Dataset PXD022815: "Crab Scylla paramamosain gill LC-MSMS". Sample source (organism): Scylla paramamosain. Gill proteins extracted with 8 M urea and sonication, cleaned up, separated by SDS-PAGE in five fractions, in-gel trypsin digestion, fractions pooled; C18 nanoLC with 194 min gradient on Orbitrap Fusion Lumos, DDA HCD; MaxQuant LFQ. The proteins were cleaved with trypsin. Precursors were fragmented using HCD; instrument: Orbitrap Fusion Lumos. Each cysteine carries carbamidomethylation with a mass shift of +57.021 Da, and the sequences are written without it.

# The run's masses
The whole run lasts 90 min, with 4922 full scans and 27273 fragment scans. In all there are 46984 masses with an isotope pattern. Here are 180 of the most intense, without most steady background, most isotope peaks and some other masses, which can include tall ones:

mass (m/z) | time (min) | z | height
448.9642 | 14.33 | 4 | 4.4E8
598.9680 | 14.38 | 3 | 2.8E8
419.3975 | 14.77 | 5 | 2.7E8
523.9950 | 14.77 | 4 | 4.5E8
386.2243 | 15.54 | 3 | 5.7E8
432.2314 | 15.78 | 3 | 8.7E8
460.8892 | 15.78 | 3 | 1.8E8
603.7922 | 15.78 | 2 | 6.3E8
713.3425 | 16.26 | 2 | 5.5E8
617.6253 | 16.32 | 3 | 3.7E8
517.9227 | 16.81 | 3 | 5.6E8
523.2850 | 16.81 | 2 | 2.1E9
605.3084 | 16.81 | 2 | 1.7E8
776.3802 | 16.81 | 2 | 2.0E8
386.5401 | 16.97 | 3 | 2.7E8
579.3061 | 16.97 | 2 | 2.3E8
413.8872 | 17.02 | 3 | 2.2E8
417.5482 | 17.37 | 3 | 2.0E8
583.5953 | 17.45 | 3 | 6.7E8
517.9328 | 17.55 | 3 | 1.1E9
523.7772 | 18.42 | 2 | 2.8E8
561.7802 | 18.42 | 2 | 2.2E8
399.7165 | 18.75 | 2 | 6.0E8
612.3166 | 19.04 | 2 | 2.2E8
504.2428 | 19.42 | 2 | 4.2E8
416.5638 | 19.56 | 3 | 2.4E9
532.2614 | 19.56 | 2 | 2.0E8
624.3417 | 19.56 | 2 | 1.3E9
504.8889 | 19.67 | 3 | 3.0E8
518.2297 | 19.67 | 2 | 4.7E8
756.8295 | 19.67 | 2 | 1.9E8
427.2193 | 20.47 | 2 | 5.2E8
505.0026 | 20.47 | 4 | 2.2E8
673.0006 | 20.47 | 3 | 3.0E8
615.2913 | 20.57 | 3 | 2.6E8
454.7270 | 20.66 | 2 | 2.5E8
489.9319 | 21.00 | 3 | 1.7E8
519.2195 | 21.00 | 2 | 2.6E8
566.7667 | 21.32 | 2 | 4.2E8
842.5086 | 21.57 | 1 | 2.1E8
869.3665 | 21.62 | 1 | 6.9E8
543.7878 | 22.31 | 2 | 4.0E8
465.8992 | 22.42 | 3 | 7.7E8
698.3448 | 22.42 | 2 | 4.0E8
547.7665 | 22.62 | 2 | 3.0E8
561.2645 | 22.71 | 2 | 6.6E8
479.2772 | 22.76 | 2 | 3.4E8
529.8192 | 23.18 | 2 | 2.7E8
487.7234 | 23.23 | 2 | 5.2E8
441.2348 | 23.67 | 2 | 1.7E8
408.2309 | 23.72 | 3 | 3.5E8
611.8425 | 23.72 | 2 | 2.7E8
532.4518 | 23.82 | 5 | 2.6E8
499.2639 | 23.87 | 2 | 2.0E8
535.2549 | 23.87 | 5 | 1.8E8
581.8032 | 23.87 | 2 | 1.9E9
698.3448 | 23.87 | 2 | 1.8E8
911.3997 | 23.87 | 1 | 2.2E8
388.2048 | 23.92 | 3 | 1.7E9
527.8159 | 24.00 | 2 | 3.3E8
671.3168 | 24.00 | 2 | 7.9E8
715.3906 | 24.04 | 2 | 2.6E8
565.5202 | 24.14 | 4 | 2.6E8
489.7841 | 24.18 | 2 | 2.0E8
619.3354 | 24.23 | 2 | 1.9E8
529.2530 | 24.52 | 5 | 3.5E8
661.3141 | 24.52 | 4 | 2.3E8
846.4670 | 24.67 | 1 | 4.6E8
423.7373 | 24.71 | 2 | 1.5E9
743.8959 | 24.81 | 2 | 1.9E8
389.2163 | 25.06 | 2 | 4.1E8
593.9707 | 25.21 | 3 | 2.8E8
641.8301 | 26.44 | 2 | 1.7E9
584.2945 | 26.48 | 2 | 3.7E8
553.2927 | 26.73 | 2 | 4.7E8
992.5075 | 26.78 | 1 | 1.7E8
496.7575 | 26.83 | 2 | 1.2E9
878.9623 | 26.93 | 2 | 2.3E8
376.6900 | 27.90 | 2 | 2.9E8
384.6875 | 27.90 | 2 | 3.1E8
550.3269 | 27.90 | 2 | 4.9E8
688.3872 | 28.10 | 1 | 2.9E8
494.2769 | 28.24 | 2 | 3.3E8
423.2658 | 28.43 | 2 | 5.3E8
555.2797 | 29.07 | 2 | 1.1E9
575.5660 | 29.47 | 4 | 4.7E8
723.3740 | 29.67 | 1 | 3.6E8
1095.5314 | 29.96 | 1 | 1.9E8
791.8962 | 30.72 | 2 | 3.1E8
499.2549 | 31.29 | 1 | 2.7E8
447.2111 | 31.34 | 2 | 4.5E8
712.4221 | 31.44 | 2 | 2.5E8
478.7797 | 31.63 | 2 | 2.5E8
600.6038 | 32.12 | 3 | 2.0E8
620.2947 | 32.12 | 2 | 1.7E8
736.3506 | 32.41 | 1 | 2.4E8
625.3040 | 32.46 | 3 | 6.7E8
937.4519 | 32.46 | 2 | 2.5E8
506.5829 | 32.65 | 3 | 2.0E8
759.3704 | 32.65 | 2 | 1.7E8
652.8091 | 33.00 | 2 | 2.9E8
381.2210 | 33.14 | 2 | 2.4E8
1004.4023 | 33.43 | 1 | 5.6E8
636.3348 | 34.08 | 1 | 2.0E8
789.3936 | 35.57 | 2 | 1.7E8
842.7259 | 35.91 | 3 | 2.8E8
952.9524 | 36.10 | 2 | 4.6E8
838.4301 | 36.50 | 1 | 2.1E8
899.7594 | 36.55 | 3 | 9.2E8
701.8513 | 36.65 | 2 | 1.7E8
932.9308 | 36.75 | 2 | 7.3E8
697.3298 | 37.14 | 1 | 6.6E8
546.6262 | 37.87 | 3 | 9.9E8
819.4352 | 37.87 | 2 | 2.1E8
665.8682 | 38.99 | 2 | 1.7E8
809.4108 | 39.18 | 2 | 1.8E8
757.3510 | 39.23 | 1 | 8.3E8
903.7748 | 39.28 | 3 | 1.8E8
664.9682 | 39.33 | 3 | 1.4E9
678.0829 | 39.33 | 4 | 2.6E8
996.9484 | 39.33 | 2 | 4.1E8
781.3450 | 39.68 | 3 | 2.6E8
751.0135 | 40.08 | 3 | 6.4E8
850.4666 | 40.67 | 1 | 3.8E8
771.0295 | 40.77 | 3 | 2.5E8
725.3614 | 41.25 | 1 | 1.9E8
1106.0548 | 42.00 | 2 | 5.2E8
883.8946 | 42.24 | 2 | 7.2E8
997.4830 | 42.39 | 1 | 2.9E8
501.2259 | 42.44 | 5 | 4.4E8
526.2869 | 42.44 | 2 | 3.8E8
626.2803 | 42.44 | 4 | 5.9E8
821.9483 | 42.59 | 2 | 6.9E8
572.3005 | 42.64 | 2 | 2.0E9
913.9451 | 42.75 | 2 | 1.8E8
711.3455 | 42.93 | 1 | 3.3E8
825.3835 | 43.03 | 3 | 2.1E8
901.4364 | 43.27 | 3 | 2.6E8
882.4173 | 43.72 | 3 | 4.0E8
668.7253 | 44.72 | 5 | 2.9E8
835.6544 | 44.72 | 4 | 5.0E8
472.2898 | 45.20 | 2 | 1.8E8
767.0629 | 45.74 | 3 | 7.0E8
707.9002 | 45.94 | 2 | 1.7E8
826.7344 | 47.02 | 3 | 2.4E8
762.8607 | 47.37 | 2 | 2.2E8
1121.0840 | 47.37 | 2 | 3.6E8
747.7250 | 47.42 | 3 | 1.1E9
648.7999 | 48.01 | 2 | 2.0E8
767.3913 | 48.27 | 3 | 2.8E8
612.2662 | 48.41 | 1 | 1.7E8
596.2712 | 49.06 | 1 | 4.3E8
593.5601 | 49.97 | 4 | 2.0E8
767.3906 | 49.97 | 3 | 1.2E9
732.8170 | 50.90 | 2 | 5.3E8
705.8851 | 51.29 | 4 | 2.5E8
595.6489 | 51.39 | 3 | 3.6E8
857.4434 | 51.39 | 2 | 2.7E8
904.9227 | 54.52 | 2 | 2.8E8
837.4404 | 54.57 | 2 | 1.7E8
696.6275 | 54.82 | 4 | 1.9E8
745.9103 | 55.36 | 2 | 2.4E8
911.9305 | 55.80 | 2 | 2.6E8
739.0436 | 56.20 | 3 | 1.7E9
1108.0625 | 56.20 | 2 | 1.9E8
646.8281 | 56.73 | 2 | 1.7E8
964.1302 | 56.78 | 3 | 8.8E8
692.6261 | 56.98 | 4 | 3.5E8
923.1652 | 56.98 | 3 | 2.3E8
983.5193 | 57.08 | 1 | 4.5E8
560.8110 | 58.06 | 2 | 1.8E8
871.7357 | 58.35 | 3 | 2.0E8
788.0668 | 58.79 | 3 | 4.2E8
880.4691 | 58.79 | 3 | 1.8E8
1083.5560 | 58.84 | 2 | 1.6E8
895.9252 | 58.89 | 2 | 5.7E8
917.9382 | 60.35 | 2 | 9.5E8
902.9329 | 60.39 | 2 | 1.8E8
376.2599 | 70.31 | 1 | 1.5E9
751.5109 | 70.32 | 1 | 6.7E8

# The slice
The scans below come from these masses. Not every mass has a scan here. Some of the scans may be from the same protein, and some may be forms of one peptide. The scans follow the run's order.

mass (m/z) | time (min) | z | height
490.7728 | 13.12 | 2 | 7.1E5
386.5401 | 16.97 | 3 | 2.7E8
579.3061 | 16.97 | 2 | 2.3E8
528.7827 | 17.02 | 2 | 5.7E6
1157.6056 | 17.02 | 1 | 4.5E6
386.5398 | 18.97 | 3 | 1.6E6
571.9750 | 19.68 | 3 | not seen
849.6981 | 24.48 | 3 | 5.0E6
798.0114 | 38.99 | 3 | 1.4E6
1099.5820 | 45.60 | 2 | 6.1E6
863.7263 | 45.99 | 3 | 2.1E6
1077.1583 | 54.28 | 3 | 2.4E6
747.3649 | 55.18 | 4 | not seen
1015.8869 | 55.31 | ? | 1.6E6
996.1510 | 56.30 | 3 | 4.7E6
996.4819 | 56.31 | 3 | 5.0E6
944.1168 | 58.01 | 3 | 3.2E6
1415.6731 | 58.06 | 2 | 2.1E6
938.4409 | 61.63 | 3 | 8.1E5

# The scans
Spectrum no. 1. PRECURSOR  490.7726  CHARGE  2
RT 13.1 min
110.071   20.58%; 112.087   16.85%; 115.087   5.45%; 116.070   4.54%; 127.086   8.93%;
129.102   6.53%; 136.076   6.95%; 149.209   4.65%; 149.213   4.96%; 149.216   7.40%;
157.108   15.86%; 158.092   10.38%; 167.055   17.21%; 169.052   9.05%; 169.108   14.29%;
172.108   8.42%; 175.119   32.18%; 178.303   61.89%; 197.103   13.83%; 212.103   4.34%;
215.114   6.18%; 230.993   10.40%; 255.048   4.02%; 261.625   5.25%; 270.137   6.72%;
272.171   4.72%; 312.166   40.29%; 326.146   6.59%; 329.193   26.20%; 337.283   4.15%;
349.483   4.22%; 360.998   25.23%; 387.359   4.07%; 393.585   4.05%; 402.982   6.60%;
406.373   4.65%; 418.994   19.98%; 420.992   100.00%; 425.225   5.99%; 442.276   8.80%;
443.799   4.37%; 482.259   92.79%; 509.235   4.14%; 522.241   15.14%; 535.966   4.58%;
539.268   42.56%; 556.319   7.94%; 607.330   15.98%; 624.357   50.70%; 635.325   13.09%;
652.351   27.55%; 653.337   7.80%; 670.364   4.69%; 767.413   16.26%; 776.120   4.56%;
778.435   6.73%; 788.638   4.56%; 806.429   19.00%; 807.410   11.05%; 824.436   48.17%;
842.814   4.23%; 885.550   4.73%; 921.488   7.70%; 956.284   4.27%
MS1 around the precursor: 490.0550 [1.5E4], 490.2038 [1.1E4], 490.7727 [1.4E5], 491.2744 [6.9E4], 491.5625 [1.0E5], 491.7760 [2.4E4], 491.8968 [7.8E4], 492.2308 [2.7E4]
Best match: RGPNNLPGR - 0.99
Protein: Uncharacterized protein (D2DT20)
Fragment ions: immonium R-17 at 112.087 | y1-18 at 157.108 | y1-17 at 158.092 | y1 at 175.119 | b2-17 at 197.103 | int PN at 212.103 | y2-17 at 215.114 | b5-17(2+) at 261.625 | b5(2+) at 270.137 | y3-17 at 312.166 | int PNN at 326.146 | y3 at 329.193 | b4 at 425.225 | y4 at 442.276 | precursor-17(2+) at 482.259 | b5-17 at 522.241 | b5 at 539.268 | y5 at 556.319 | a6 at 624.357 | b6-17 at 635.325 | b6 at 652.351 | y6-17 at 653.337 | y6 at 670.364 | y7 at 767.413 | a8 at 778.435 | b8 at 806.429 | y8-17 at 807.410 | y8 at 824.436

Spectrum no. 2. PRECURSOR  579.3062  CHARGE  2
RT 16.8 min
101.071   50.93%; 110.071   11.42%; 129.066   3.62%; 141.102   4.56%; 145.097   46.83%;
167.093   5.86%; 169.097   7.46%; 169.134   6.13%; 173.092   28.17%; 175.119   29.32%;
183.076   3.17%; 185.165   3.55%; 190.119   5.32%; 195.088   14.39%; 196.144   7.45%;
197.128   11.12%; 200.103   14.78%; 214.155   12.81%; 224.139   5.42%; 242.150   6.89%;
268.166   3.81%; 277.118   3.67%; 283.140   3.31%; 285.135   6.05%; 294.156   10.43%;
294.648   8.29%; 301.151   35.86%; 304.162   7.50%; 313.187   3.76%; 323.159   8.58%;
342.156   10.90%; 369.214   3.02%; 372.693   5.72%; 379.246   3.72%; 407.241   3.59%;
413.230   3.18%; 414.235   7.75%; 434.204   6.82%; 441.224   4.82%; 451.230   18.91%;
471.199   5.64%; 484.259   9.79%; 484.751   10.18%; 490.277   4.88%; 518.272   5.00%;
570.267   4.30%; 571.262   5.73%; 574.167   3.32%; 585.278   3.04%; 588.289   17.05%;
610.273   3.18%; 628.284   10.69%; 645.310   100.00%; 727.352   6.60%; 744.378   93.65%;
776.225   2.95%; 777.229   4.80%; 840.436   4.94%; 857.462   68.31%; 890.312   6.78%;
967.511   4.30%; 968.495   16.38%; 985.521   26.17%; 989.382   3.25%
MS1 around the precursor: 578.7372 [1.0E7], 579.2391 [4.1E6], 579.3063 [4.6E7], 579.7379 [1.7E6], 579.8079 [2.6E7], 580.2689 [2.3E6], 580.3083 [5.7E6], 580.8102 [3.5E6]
Best match: TAQLVGHFER - 0.99
Protein: Uncharacterized protein (D2DT20)
Fragment ions: immonium Q at 101.071 | immonium H at 110.071 | a2 at 145.097 | int GH-28 at 167.093 | b2 at 173.092 | y1 at 175.119 | int GH at 195.088 | int AQ at 200.103 | int QL-28 at 214.155 | int QL at 242.150 | int FE at 277.118 | b3-18 at 283.140 | int HF at 285.135 | int VGH at 294.156 | b3 at 301.151 | y2 at 304.162 | int AQL at 313.187 | y5(2+) at 323.159 | int GHF at 342.156 | y6(2+) at 372.693 | int LVGH at 407.241 | b4 at 414.235 | y3-17 at 434.204 | int VGHF at 441.224 | y3 at 451.230 | int GHFE at 471.199 | y8-18(2+) at 484.259 | y8-17(2+) at 484.751 | y4-17 at 571.262 | y4 at 588.289 | y5-17 at 628.284 | y5 at 645.310 | y6-17 at 727.352 | y6 at 744.378 | y7-17 at 840.436 | y7 at 857.462 | y8-18 at 967.511 | y8-17 at 968.495 | y8 at 985.521

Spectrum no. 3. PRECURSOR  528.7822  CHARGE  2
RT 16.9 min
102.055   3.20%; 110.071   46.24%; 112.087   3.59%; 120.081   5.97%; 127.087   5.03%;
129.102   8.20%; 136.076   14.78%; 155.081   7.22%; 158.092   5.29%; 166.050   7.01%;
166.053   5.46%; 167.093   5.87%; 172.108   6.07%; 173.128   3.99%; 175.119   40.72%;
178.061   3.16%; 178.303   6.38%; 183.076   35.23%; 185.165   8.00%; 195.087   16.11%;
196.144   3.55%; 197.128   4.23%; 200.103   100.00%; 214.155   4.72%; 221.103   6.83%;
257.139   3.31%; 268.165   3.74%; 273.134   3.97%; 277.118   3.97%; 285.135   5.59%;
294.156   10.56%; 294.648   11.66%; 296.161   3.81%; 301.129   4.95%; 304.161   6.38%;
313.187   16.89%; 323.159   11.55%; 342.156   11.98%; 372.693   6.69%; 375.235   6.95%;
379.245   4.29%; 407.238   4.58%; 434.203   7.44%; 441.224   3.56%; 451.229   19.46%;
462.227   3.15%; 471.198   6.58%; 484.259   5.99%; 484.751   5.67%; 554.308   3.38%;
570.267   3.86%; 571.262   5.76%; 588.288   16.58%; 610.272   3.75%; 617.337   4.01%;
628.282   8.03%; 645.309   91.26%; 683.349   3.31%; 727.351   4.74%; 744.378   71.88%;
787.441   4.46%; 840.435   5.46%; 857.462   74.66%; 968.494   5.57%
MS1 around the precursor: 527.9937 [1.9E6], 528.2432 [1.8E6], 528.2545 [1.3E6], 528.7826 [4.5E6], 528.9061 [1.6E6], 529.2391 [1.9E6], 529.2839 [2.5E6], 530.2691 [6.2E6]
Compared with scan 2, this peptide measures about 101.05 Da lighter. Recurring here: that scan's y2, y3, y4, y5, y5(2+), y6, y6(2+) and y7. Moved by the same mass: scan 2's b3 to 200.103 (b2 here), b4 to 313.187 (b3 here).
Best match: AQLVGHFER - 0.99
Protein: Uncharacterized protein (D2DT20)
Fragment ions: immonium E at 102.055 | immonium H at 110.071 | immonium R-17 at 112.087 | immonium F at 120.081 | y1-17 at 158.092 | int GH-28 at 167.093 | a2 at 172.108 | y1 at 175.119 | b2-17 at 183.076 | int GH at 195.087 | b2 at 200.103 | int HF-28 at 257.139 | int FE at 277.118 | int HF at 285.135 | int VGH at 294.156 | y4(2+) at 294.648 | b3-17 at 296.161 | y2 at 304.161 | b3 at 313.187 | y5(2+) at 323.159 | int GHF at 342.156 | y6(2+) at 372.693 | int LVGH at 407.238 | y3-17 at 434.203 | int VGHF at 441.224 | y3 at 451.229 | int GHFE at 471.198 | y8-18(2+) at 484.259 | y8-17(2+) at 484.751 | y4-17 at 571.262 | y4 at 588.288 | y5-17 at 628.282 | y5 at 645.309 | y6-17 at 727.351 | y6 at 744.378 | y7-17 at 840.435 | y7 at 857.462 | y8-17 at 968.494

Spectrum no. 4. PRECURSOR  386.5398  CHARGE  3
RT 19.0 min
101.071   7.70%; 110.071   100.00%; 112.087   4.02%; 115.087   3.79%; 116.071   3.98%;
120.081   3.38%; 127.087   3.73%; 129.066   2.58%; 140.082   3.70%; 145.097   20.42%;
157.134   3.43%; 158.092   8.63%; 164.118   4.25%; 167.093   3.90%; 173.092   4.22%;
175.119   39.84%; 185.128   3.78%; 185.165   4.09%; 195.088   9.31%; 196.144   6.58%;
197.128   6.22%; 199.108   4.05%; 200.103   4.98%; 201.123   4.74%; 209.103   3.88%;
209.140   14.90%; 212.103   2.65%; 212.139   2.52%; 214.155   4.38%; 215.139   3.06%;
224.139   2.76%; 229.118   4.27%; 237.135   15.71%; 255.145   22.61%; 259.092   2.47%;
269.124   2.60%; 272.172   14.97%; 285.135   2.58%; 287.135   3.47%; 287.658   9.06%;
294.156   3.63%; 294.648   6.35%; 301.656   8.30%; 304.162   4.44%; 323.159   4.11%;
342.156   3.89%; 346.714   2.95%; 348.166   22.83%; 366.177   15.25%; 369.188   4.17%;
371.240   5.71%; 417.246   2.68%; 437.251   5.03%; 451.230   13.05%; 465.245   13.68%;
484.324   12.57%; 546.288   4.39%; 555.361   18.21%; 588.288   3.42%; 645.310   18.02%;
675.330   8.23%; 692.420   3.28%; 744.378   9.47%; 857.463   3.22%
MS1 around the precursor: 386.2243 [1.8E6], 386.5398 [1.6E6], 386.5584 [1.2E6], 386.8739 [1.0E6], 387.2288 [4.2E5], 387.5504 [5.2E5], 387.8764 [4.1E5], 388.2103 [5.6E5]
The same neutral mass as scan 2, at another charge, but 2 min later. Recurring here: scan 2's y1, y2, y3, y4, y5, y5(2+), y6 and y7.
Best match: TAQLVGHFER - 0.99
Protein: Uncharacterized protein (D2DT20)
Fragment ions: immonium Q at 101.071 | immonium H at 110.071 | immonium R-17 at 112.087 | immonium F at 120.081 | a2 at 145.097 | y1-17 at 158.092 | int GH-28 at 167.093 | b2 at 173.092 | y1 at 175.119 | int GH at 195.088 | int AQ at 200.103 | int HF at 285.135 | y2-17 at 287.135 | int VGH at 294.156 | y4(2+) at 294.648 | y2 at 304.162 | y5(2+) at 323.159 | int GHF at 342.156 | y3 at 451.230 | y4 at 588.288 | y5 at 645.310 | y6 at 744.378 | y7 at 857.463
Probably co-isolated: HVEVHALVPR (3+, m/z 386.22): b2 at 237.135 | y2 at 272.172 | b3 at 366.177 | y3 at 371.240 | b4 at 465.245 | y4 at 484.324 | y5 at 555.361 | y6 at 692.420

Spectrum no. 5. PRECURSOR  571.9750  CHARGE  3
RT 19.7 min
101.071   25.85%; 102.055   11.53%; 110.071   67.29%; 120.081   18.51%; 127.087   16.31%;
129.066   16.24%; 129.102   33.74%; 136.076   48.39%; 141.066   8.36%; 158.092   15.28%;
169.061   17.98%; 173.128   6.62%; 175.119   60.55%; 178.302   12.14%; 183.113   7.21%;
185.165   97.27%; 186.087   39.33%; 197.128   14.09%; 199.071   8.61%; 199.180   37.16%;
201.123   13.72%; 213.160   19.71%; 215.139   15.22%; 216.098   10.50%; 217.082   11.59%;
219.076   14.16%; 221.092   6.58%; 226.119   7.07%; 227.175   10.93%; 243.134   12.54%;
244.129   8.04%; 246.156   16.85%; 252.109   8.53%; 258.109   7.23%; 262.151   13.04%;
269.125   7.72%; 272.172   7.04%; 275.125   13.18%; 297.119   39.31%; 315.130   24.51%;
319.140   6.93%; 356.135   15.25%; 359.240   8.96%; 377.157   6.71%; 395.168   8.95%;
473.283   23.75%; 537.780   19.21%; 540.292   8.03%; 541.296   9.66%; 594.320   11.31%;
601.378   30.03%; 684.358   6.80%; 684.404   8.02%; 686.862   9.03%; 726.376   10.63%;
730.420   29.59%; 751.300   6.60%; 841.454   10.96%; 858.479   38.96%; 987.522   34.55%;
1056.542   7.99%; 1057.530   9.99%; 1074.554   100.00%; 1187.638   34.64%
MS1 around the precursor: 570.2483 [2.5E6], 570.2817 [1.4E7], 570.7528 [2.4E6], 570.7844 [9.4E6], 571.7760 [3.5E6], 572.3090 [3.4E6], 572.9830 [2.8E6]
Best match: VIEGQLSEQEKNIAR - 0.99
Protein: Uncharacterized protein (D2DT20)
Fragment ions: immonium Q at 101.071 | immonium E at 102.055 | y1-17 at 158.092 | int LS-28 at 173.128 | y1 at 175.119 | int LS-18 at 183.113 | a2 at 185.165 | int GQ at 186.087 | int SE-18 at 199.071 | int LS at 201.123 | b2 at 213.160 | int IE-28 at 215.139 | int SE at 217.082 | int IE at 243.134 | y2 at 246.156 | int EQ at 258.109 | int EGQ-18 at 297.119 | int EGQ at 315.130 | y3 at 359.240 | y4 at 473.283 | y9(2+) at 537.780 | y10(2+) at 594.320 | y5 at 601.378 | y12(2+) at 686.862 | b13-17(2+) at 726.376 | y6 at 730.420 | y7-17 at 841.454 | y7 at 858.479 | y8 at 987.522 | y9-18 at 1056.542 | y9-17 at 1057.530 | y9 at 1074.554 | y10 at 1187.638

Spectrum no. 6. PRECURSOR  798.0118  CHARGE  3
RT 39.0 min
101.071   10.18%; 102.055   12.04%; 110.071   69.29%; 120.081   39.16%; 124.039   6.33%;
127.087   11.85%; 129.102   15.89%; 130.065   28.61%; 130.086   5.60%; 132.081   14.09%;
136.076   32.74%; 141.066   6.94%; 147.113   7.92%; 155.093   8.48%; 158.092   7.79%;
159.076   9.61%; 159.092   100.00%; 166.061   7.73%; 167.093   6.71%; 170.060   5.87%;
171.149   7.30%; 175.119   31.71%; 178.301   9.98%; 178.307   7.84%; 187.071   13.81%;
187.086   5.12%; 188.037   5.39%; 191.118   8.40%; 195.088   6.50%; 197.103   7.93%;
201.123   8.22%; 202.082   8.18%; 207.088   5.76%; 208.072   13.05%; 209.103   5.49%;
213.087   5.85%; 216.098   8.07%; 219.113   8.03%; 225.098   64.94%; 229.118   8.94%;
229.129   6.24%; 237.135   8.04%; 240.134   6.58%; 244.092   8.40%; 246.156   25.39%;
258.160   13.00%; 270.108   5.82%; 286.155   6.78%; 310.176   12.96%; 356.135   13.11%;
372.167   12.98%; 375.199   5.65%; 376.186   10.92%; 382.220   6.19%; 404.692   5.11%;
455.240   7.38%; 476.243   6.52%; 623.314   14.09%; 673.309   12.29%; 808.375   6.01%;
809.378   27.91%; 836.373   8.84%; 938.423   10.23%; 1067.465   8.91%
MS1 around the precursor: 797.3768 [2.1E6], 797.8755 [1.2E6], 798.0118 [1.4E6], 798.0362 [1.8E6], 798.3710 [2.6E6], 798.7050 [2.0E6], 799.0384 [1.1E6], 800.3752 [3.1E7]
Best match: AFVHW[+31.9898]YVGEGM[+15.9949]EEGEFTEAR - 0.90
Protein: Tubulin alpha chain (O3P69_017423, A0AAW0TYU5)
Fragment ions: immonium E at 102.055 | immonium H at 110.071 | immonium F at 120.081 | immonium Y at 136.076 | y1-17 at 158.092 | int GE-28 at 159.076 | immonium W at 159.092 | y1 at 175.119 | int GE at 187.071 | a2 at 191.118 | b2 at 219.113 | y2-17 at 229.129 | int VH at 237.135 | int GEG at 244.092 | y2 at 246.156 | int HW[+31.9898] at 356.135 | y3 at 375.199 | b4 at 455.240 | y4 at 476.243 | y5 at 623.314 | b5 at 673.309 | a6 at 808.375 | y7 at 809.378 | b6 at 836.373 | y8 at 938.423 | y9 at 1067.465

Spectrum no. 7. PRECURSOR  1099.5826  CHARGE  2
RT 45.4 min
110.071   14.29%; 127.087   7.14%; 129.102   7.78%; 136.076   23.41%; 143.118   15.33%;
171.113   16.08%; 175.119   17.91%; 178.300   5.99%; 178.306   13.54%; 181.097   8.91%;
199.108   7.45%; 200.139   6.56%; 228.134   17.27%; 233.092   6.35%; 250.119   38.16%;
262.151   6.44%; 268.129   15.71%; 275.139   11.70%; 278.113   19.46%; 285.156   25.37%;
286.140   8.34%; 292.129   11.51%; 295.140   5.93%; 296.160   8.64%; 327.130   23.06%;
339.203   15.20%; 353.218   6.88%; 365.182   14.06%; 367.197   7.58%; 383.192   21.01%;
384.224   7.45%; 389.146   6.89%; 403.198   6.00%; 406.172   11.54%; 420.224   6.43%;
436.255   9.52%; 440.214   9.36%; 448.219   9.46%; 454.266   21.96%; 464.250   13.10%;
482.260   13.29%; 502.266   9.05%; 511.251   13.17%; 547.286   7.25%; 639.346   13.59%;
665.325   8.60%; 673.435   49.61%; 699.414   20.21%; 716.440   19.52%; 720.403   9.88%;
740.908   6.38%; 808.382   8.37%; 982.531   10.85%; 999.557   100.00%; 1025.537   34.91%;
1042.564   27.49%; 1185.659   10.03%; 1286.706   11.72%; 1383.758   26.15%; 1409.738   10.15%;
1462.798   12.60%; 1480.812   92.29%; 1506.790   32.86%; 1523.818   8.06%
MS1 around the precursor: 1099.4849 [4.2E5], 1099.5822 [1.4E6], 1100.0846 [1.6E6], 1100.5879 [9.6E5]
Best match: none found

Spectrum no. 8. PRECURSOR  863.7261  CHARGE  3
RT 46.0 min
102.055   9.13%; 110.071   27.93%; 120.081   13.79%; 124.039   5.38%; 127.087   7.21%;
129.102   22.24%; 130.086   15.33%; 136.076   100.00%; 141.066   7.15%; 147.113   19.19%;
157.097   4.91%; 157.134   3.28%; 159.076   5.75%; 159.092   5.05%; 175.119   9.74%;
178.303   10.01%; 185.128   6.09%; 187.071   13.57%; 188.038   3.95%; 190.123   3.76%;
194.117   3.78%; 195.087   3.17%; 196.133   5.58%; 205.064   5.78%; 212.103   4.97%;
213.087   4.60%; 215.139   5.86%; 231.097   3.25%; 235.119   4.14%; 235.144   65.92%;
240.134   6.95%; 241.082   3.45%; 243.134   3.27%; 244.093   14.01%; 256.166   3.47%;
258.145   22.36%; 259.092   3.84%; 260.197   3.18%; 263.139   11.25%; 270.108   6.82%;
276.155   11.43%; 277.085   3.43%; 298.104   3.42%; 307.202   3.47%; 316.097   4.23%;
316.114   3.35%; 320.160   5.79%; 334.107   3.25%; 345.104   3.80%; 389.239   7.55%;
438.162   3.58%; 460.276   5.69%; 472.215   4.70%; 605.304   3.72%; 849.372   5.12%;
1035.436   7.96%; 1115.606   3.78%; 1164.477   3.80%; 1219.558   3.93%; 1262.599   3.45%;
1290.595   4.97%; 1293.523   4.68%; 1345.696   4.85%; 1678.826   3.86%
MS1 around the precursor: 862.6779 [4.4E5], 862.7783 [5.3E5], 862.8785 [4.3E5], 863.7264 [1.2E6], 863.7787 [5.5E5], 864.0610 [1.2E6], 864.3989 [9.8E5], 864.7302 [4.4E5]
Best match: YVGEGM[+15.9949]EEGEFTEAREDLAALEK - 0.90
Protein: Tubulin alpha chain (O3P69_017423, A0AAW0TYU5)
Fragment ions: immonium E at 102.055 | immonium F at 120.081 | y1-18 at 129.102 | y1-17 at 130.086 | immonium Y at 136.076 | y1 at 147.113 | int VG at 157.097 | int LA-28 at 157.134 | int GE-28 at 159.076 | int LA at 185.128 | int GE at 187.071 | int GM[+15.9949] at 205.064 | int TE-18 at 213.087 | int LE-28 at 215.139 | int TE at 231.097 | a2 at 235.144 | int EE-18 at 241.082 | int LE at 243.134 | int GEG at 244.093 | int LAA at 256.166 | y2-18 at 258.145 | int EE at 259.092 | b2 at 263.139 | y2 at 276.155 | int M[+15.9949]E at 277.085 | int EEG-18 at 298.104 | int EGM[+15.9949]-18 at 316.097 | int EEG at 316.114 | b3 at 320.160 | int EGM[+15.9949] at 334.107 | y3 at 389.239 | y4 at 460.276 | int ARED at 472.215 | y10 at 1115.606 | y12 at 1345.696 | y15 at 1678.826

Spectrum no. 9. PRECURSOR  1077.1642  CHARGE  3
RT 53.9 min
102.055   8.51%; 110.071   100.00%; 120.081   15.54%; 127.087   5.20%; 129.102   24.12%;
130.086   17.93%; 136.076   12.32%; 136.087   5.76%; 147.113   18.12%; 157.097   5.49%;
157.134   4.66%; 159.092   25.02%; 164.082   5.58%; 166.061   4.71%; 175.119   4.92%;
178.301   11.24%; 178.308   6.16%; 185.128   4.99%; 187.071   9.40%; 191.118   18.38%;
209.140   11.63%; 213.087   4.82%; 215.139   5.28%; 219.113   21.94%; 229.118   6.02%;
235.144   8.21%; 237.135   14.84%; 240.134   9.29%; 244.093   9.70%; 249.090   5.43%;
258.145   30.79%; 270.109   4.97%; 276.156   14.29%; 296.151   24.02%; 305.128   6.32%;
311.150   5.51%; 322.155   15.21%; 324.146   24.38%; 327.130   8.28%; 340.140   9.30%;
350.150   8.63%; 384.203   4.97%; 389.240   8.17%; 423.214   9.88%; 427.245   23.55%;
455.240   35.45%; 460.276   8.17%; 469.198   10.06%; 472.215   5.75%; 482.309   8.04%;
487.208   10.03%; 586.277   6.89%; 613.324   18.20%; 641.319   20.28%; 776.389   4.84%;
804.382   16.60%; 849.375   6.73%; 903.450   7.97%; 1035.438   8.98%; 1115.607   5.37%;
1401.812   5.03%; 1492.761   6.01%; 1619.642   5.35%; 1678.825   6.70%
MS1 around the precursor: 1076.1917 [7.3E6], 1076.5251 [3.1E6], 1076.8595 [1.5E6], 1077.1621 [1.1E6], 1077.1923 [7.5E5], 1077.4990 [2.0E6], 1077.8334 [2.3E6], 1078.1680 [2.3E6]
Compared with scan 8, this peptide measures about 640.31 Da heavier. Recurring here: scan 8's y1, y2, y3, y4, y10 and y15. Shifted by that mass: that scan's b2 to 903.450 (b7 here).
Best match: AFVHWYVGEGM[+15.9949]EEGEFTEAREDLAALEK - 0.90
Protein: Tubulin alpha chain (O3P69_017423, A0AAW0TYU5)
Fragment ions: immonium E at 102.055 | immonium H at 110.071 | immonium F at 120.081 | y1-18 at 129.102 | y1-17 at 130.086 | immonium Y at 136.076 | y1 at 147.113 | int VG at 157.097 | int LA-28 at 157.134 | immonium W at 159.092 | int LA at 185.128 | int GE at 187.071 | a2 at 191.118 | int VH-28 at 209.140 | b2 at 219.113 | int DL at 229.118 | int VH at 237.135 | int GEG at 244.093 | y2-18 at 258.145 | y2 at 276.156 | int HW-28 at 296.151 | int WY-28 at 322.155 | int HW at 324.146 | int WY at 350.150 | int FVH at 384.203 | y3 at 389.240 | int VHW at 423.214 | a4 at 427.245 | b4 at 455.240 | y4 at 460.276 | int ARED at 472.215 | int HWY at 487.208 | int VHWY at 586.277 | a5 at 613.324 | b5 at 641.319 | a6 at 776.389 | b6 at 804.382 | b7 at 903.450 | y10 at 1115.607 | y13 at 1492.761 | y15 at 1678.825

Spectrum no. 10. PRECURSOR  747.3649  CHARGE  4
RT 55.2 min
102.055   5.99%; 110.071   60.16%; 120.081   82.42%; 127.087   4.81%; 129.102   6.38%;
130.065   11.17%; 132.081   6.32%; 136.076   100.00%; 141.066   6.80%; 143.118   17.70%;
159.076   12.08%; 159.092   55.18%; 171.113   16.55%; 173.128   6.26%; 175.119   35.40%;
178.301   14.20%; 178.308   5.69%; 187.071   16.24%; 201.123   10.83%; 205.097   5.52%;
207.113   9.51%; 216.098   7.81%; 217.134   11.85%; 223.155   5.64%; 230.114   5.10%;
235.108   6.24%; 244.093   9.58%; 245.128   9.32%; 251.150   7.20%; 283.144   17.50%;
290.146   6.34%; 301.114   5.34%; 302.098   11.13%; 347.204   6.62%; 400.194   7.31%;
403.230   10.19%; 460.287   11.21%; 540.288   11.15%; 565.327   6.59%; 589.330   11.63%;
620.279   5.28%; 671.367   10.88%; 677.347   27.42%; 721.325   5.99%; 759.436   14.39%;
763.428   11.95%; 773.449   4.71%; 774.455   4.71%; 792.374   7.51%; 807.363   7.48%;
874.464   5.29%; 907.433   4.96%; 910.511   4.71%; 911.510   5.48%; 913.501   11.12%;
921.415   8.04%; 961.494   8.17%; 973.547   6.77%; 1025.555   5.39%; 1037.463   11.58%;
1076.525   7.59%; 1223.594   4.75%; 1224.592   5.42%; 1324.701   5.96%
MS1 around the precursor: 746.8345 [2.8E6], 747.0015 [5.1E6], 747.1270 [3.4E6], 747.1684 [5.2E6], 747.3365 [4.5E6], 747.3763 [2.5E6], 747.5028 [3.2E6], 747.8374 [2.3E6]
Best match: RQDYGTTSQINEGLTVFDSDGLELATR - 0.99
Protein: Uncharacterized protein (D2DT20)
Fragment ions: immonium E at 102.055 | immonium F at 120.081 | immonium Y at 136.076 | y1 at 175.119 | int NEG at 301.114 | y3 at 347.204 | b3 at 400.194 | y4 at 460.287 | y5 at 589.330 | b5 at 620.279 | b6 at 721.325 | y7 at 759.436 | y8 at 874.464 | y9 at 961.494 | b9 at 1037.463 | y10 at 1076.525 | y11 at 1223.594 | y11 iso1 at 1224.592
Probably co-isolated: VAYFGEDIGM[+15.9949]NTHHVTWHLEFPFWWDDAHEDHHIDR (6+, m/z 746.83): b2 at 171.113 | y2 at 290.146 | y3 at 403.230 | y4 at 540.288 | y5 at 677.347 | y6 at 792.374 | y7 at 921.415

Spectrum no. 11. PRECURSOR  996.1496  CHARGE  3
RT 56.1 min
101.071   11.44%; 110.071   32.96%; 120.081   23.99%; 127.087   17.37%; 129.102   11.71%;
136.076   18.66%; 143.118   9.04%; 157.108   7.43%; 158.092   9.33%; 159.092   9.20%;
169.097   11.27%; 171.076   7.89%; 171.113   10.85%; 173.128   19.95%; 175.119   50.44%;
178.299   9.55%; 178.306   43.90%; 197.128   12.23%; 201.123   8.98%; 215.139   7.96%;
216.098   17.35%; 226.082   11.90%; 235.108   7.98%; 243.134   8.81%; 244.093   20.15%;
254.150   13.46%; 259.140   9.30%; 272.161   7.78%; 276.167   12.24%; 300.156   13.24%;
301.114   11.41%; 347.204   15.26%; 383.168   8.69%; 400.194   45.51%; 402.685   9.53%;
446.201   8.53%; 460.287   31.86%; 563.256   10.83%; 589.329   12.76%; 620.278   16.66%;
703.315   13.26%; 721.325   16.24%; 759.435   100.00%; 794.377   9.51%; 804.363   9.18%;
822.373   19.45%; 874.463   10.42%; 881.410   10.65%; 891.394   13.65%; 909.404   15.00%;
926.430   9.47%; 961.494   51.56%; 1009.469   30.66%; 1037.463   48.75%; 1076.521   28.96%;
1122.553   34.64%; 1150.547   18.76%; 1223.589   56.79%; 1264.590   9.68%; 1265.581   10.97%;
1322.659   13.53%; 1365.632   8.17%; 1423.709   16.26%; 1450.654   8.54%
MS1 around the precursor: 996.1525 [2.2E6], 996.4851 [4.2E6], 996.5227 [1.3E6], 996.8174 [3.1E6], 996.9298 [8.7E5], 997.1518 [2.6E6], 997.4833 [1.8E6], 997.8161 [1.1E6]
The same neutral mass as scan 10, in a different charge state. The peaks in common include that scan's y3, y4, y5, y7, y8, y9, y10 and y11.
Best match: RQDYGTTSQINEGLTVFDSDGLELATR - 0.99
Protein: Uncharacterized protein (D2DT20)
Fragment ions: immonium Q at 101.071 | immonium F at 120.081 | immonium Y at 136.076 | int GL-28 at 143.118 | y1-18 at 157.108 | y1-17 at 158.092 | int GL at 171.113 | int TV-28 at 173.128 | y1 at 175.119 | int LT-18 at 197.128 | int TV at 201.123 | int LT at 215.139 | int SQ at 216.098 | int LE at 243.134 | int QD at 244.093 | int GLT-18 at 254.150 | y2-17 at 259.140 | int GLT at 272.161 | y2 at 276.167 | int EGL at 300.156 | int NEG at 301.114 | y3 at 347.204 | b3-17 at 383.168 | b3 at 400.194 | b7-18(2+) at 402.685 | b8-18(2+) at 446.201 | y4 at 460.287 | b4 at 563.256 | y5 at 589.329 | b5 at 620.278 | b6-18 at 703.315 | b6 at 721.325 | y7 at 759.435 | a7 at 794.377 | b7-18 at 804.363 | b7 at 822.373 | y8 at 874.463 | a8 at 881.410 | b8-18 at 891.394 | b8 at 909.404 | y9 at 961.494 | a9 at 1009.469 | b9 at 1037.463 | y10 at 1076.521 | a10 at 1122.553 | b10 at 1150.547 | y11 at 1223.589 | b11 at 1264.590 | y12 at 1322.659 | y13 at 1423.709 | b13 at 1450.654

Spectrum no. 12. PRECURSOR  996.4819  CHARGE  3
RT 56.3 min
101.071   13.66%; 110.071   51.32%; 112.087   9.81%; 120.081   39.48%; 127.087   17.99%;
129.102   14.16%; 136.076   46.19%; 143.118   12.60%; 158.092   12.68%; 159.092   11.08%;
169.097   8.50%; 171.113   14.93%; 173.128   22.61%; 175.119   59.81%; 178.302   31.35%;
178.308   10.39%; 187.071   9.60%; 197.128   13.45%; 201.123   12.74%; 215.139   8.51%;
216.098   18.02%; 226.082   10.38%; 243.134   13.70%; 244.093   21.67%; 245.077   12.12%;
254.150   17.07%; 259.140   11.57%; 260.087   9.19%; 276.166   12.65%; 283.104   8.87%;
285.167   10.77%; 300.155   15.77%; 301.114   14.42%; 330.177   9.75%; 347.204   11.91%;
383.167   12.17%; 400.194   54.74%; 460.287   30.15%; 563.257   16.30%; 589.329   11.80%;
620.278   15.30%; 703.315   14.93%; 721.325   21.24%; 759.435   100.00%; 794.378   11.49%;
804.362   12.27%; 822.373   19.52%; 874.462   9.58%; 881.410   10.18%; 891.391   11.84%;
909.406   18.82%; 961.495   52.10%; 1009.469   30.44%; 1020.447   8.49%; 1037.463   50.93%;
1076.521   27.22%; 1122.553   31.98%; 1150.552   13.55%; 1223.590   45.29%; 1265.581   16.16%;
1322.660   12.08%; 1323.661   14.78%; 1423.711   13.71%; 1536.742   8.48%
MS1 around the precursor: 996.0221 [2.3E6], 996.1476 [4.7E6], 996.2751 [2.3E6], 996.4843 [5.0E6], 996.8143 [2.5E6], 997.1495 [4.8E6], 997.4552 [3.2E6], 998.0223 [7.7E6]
Against scan 10, the neutral mass is about 0.99 Da heavier. Recurring here: that scan's y3, y4, y5, y7, y8, y9, y10 and y11.
Best match: RQDYGTTSQIN[+0.9840]EGLTVFDSDGLELATR - 0.85; RQDYGTTSQINEGLTVFDSDGLELATR at M+1 - 0.15
A deamidated peptide is hard to tell from a heavier isotope of the unmodified one.
Protein: Uncharacterized protein (D2DT20)
Fragment ions for the first candidate: immonium Q at 101.071 | immonium R-17 at 112.087 | immonium F at 120.081 | immonium Y at 136.076 | int GL-28 at 143.118 | y1-17 at 158.092 | int GL at 171.113 | int TV-28 at 173.128 | y1 at 175.119 | int EG at 187.071 | int LT-18 at 197.128 | int TV at 201.123 | int LT at 215.139 | int SQ at 216.098 | int LE at 243.134 | int QD at 244.093 | int N[+0.9840]E at 245.077 | y2-17 at 259.140 | int SDG at 260.087 | y2 at 276.166 | b2 at 285.167 | int EGL at 300.155 | y3-17 at 330.177 | y3 at 347.204 | b3-17 at 383.167 | b3 at 400.194 | y4 at 460.287 | b4 at 563.257 | y5 at 589.329 | b5 at 620.278 | b6-18 at 703.315 | b6 at 721.325 | y7 at 759.435 | a7 at 794.378 | b7-18 at 804.362 | b7 at 822.373 | y8 at 874.462 | a8 at 881.410 | b8-18 at 891.391 | b8 at 909.406 | y9 at 961.495 | a9 at 1009.469 | b9-17 at 1020.447 | b9 at 1037.463 | y10 at 1076.521 | a10 at 1122.553 | b10 at 1150.552 | y11 at 1223.590 | b11 at 1265.581 | y12 at 1322.660 | y12 iso1 at 1323.661 | y13 at 1423.711

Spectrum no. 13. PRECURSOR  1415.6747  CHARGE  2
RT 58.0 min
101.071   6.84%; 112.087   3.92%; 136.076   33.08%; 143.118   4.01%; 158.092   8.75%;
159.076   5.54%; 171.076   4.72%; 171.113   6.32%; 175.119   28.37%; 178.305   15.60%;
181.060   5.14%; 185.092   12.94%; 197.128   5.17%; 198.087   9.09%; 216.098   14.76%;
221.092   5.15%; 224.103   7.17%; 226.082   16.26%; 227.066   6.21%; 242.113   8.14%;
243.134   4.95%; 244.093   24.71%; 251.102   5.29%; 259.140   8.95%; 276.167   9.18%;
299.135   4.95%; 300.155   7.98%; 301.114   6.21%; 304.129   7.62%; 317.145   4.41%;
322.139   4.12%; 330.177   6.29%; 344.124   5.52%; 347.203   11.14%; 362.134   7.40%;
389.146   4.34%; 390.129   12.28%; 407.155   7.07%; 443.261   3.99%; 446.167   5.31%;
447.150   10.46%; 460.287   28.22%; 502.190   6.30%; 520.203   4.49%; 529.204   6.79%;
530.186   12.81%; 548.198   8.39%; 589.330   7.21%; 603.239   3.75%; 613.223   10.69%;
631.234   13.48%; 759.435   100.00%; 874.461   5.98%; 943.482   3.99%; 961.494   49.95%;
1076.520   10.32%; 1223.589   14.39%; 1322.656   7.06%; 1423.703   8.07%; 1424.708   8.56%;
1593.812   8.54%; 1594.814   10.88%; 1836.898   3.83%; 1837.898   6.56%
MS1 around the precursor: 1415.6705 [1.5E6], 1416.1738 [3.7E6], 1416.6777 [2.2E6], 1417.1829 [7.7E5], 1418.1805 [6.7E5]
Relative to scan 11, the neutral mass is about 156.09 Da lighter. Shared peaks include scan 11's y5, y7, y8, y9, y10, y11, y12 and y13. Shifted by that mass: that scan's b4 to 407.155 (b3 here).
Best match: QDYGTTSQINEGLTVFDSDGLELATR - 0.99
Protein: Uncharacterized protein (D2DT20)
Fragment ions: a1 at 101.071 | immonium R-17 at 112.087 | immonium Y at 136.076 | int GL-28 at 143.118 | y1-17 at 158.092 | int GT at 159.076 | int GL at 171.113 | y1 at 175.119 | a2 at 216.098 | int YG at 221.092 | b2-18 at 226.082 | b2-17 at 227.066 | int LE at 243.134 | b2 at 244.093 | y2-17 at 259.140 | y2 at 276.167 | int TSQ-18 at 299.135 | int EGL at 300.155 | int NEG at 301.114 | int YGT-18 at 304.129 | int TSQ at 317.145 | int YGT at 322.139 | y3-17 at 330.177 | y3 at 347.203 | b3-18 at 389.146 | b3-17 at 390.129 | b3 at 407.155 | y4-17 at 443.261 | b4-18 at 446.167 | b4-17 at 447.150 | y4 at 460.287 | b5-17 at 548.198 | y5 at 589.330 | y7 at 759.435 | y8 at 874.461 | y9-18 at 943.482 | y9 at 961.494 | y10 at 1076.520 | y11 at 1223.589 | y12 at 1322.656 | y13 at 1423.703 | y13 iso1 at 1424.708 | y15 at 1593.812 | y15 iso1 at 1594.814 | y17 at 1836.898 | y17 iso1 at 1837.898

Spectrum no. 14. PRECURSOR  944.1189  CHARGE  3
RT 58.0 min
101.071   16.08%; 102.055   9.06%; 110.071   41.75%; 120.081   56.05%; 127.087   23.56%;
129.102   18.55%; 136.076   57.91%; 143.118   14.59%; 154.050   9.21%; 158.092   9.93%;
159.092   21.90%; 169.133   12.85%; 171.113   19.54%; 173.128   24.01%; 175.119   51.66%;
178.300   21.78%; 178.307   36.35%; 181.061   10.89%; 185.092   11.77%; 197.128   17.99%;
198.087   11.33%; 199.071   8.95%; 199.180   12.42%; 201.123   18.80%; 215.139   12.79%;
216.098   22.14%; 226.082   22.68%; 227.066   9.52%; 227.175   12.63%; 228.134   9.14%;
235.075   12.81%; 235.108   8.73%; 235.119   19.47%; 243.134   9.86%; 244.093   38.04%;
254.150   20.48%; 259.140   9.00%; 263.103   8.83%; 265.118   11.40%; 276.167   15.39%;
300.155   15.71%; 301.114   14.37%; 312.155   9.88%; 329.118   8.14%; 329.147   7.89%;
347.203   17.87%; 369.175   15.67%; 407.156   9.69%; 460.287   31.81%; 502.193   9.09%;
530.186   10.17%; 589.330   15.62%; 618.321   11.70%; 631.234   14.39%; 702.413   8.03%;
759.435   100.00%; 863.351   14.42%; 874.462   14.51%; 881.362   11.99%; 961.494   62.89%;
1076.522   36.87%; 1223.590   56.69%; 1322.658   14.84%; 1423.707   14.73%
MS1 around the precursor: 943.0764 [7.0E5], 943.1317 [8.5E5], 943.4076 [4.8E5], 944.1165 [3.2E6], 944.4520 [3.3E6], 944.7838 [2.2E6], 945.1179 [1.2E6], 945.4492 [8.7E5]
Same neutral mass as scan 13, in a different charge state and at about the same time. Recurring here: that scan's y5, y7, y8, y9, y10, y11, y12 and y13.
Best match: QDYGTTSQINEGLTVFDSDGLELATR - 0.99
Protein: Uncharacterized protein (D2DT20)
Fragment ions: a1 at 101.071 | immonium E at 102.055 | immonium F at 120.081 | immonium Y at 136.076 | int GL-28 at 143.118 | y1-17 at 158.092 | int GL at 171.113 | int TV-28 at 173.128 | y1 at 175.119 | int LT-18 at 197.128 | int TV at 201.123 | int LT at 215.139 | a2 at 216.098 | b2-18 at 226.082 | b2-17 at 227.066 | int IN at 228.134 | int FD-28 at 235.108 | int LE at 243.134 | b2 at 244.093 | y2-17 at 259.140 | int FD at 263.103 | y2 at 276.167 | int EGL at 300.155 | int NEG at 301.114 | y3 at 347.203 | b3 at 407.156 | y4 at 460.287 | y5 at 589.330 | y6 at 702.413 | y7 at 759.435 | b8-18 at 863.351 | y8 at 874.462 | b8 at 881.362 | y9 at 961.494 | y10 at 1076.522 | y11 at 1223.590 | y12 at 1322.658 | y13 at 1423.707

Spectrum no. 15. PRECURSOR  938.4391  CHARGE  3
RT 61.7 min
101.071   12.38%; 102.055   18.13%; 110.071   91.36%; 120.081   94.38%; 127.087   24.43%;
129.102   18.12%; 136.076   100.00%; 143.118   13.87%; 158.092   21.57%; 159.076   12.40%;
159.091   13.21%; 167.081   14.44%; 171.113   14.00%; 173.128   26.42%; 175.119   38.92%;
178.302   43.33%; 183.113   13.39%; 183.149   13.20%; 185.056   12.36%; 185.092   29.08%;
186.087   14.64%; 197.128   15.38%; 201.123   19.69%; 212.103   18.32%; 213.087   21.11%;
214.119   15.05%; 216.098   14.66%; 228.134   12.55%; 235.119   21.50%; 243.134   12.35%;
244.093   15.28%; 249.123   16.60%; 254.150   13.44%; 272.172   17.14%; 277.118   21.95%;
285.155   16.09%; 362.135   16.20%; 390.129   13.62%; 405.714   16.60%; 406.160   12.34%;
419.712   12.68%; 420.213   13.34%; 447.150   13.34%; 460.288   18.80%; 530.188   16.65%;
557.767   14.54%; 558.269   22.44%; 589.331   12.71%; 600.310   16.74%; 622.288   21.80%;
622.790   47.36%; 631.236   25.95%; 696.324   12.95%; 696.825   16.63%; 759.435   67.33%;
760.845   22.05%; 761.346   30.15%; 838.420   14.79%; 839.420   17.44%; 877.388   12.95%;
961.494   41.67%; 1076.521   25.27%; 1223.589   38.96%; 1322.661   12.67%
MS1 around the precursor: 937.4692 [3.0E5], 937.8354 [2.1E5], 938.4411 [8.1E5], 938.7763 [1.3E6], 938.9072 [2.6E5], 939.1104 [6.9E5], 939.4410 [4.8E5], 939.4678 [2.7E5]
Relative to scan 13, the neutral mass is about 17.04 Da lighter. Shared peaks include scan 13's y1, y4, y5, y7, y9, y10, y11 and y12.
Best match: [-17.0265]-QDYGTTSQINEGLTVFDSDGLELATR - 0.90
Protein: Uncharacterized protein (D2DT20)
Fragment ions: immonium Q at 101.071 | immonium E at 102.055 | immonium F at 120.081 | immonium Y at 136.076 | y1-17 at 158.092 | y1 at 175.119 | a3 at 362.135 | b3 at 390.129 | b4 at 447.150 | y4 at 460.288 | b5-18 at 530.188 | y5 at 589.331 | b6-18 at 631.236 | y7 at 759.435 | y9 at 961.494 | y10 at 1076.521 | y11 at 1223.589 | y12 at 1322.661

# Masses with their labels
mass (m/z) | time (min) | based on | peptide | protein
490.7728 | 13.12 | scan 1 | RGPNNLPGR | Uncharacterized protein (D2DT20)
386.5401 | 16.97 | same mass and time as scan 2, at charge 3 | TAQLVGHFER | Uncharacterized protein (D2DT20)
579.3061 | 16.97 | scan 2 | TAQLVGHFER | Uncharacterized protein (D2DT20)
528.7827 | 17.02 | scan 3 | AQLVGHFER | Uncharacterized protein (D2DT20)
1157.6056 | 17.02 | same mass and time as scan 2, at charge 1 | TAQLVGHFER | Uncharacterized protein (D2DT20)
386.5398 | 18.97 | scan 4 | TAQLVGHFER | Uncharacterized protein (D2DT20)
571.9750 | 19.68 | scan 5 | VIEGQLSEQEKNIAR | Uncharacterized protein (D2DT20)
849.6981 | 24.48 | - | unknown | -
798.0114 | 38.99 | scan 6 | AFVHW[+31.9898]YVGEGM[+15.9949]EEGEFTEAR | Tubulin alpha chain (A0AAW0TYU5)
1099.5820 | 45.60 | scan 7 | unknown | -
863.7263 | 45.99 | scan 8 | YVGEGM[+15.9949]EEGEFTEAREDLAALEK | Tubulin alpha chain (A0AAW0TYU5)
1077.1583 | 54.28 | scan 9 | AFVHWYVGEGM[+15.9949]EEGEFTEAREDLAALEK | Tubulin alpha chain (A0AAW0TYU5)
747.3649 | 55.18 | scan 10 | RQDYGTTSQINEGLTVFDSDGLELATR | Uncharacterized protein (D2DT20)
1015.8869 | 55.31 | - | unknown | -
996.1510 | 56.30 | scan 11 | RQDYGTTSQINEGLTVFDSDGLELATR | Uncharacterized protein (D2DT20)
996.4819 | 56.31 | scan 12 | RQDYGTTSQIN[+0.9840]EGLTVFDSDGLELATR | Uncharacterized protein (D2DT20)
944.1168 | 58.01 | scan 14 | QDYGTTSQINEGLTVFDSDGLELATR | Uncharacterized protein (D2DT20)
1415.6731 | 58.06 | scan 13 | QDYGTTSQINEGLTVFDSDGLELATR | Uncharacterized protein (D2DT20)
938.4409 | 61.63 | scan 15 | [-17.0265]-QDYGTTSQINEGLTVFDSDGLELATR | Uncharacterized protein (D2DT20)

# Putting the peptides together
- Scans 1, 2, 3, 4, 5, 10, 11, 12, 13, 14 and 15: 6 peptides of Uncharacterized protein (D2DT20). These scans cover residues 10-18, 23-49 and 84-108 of its 147 residues.
- Scans 6, 8 and 9: 3 peptides of Tubulin alpha chain (O3P69_017423, A0AAW0TYU5). These scans cover residues 430-457 of its 476 residues.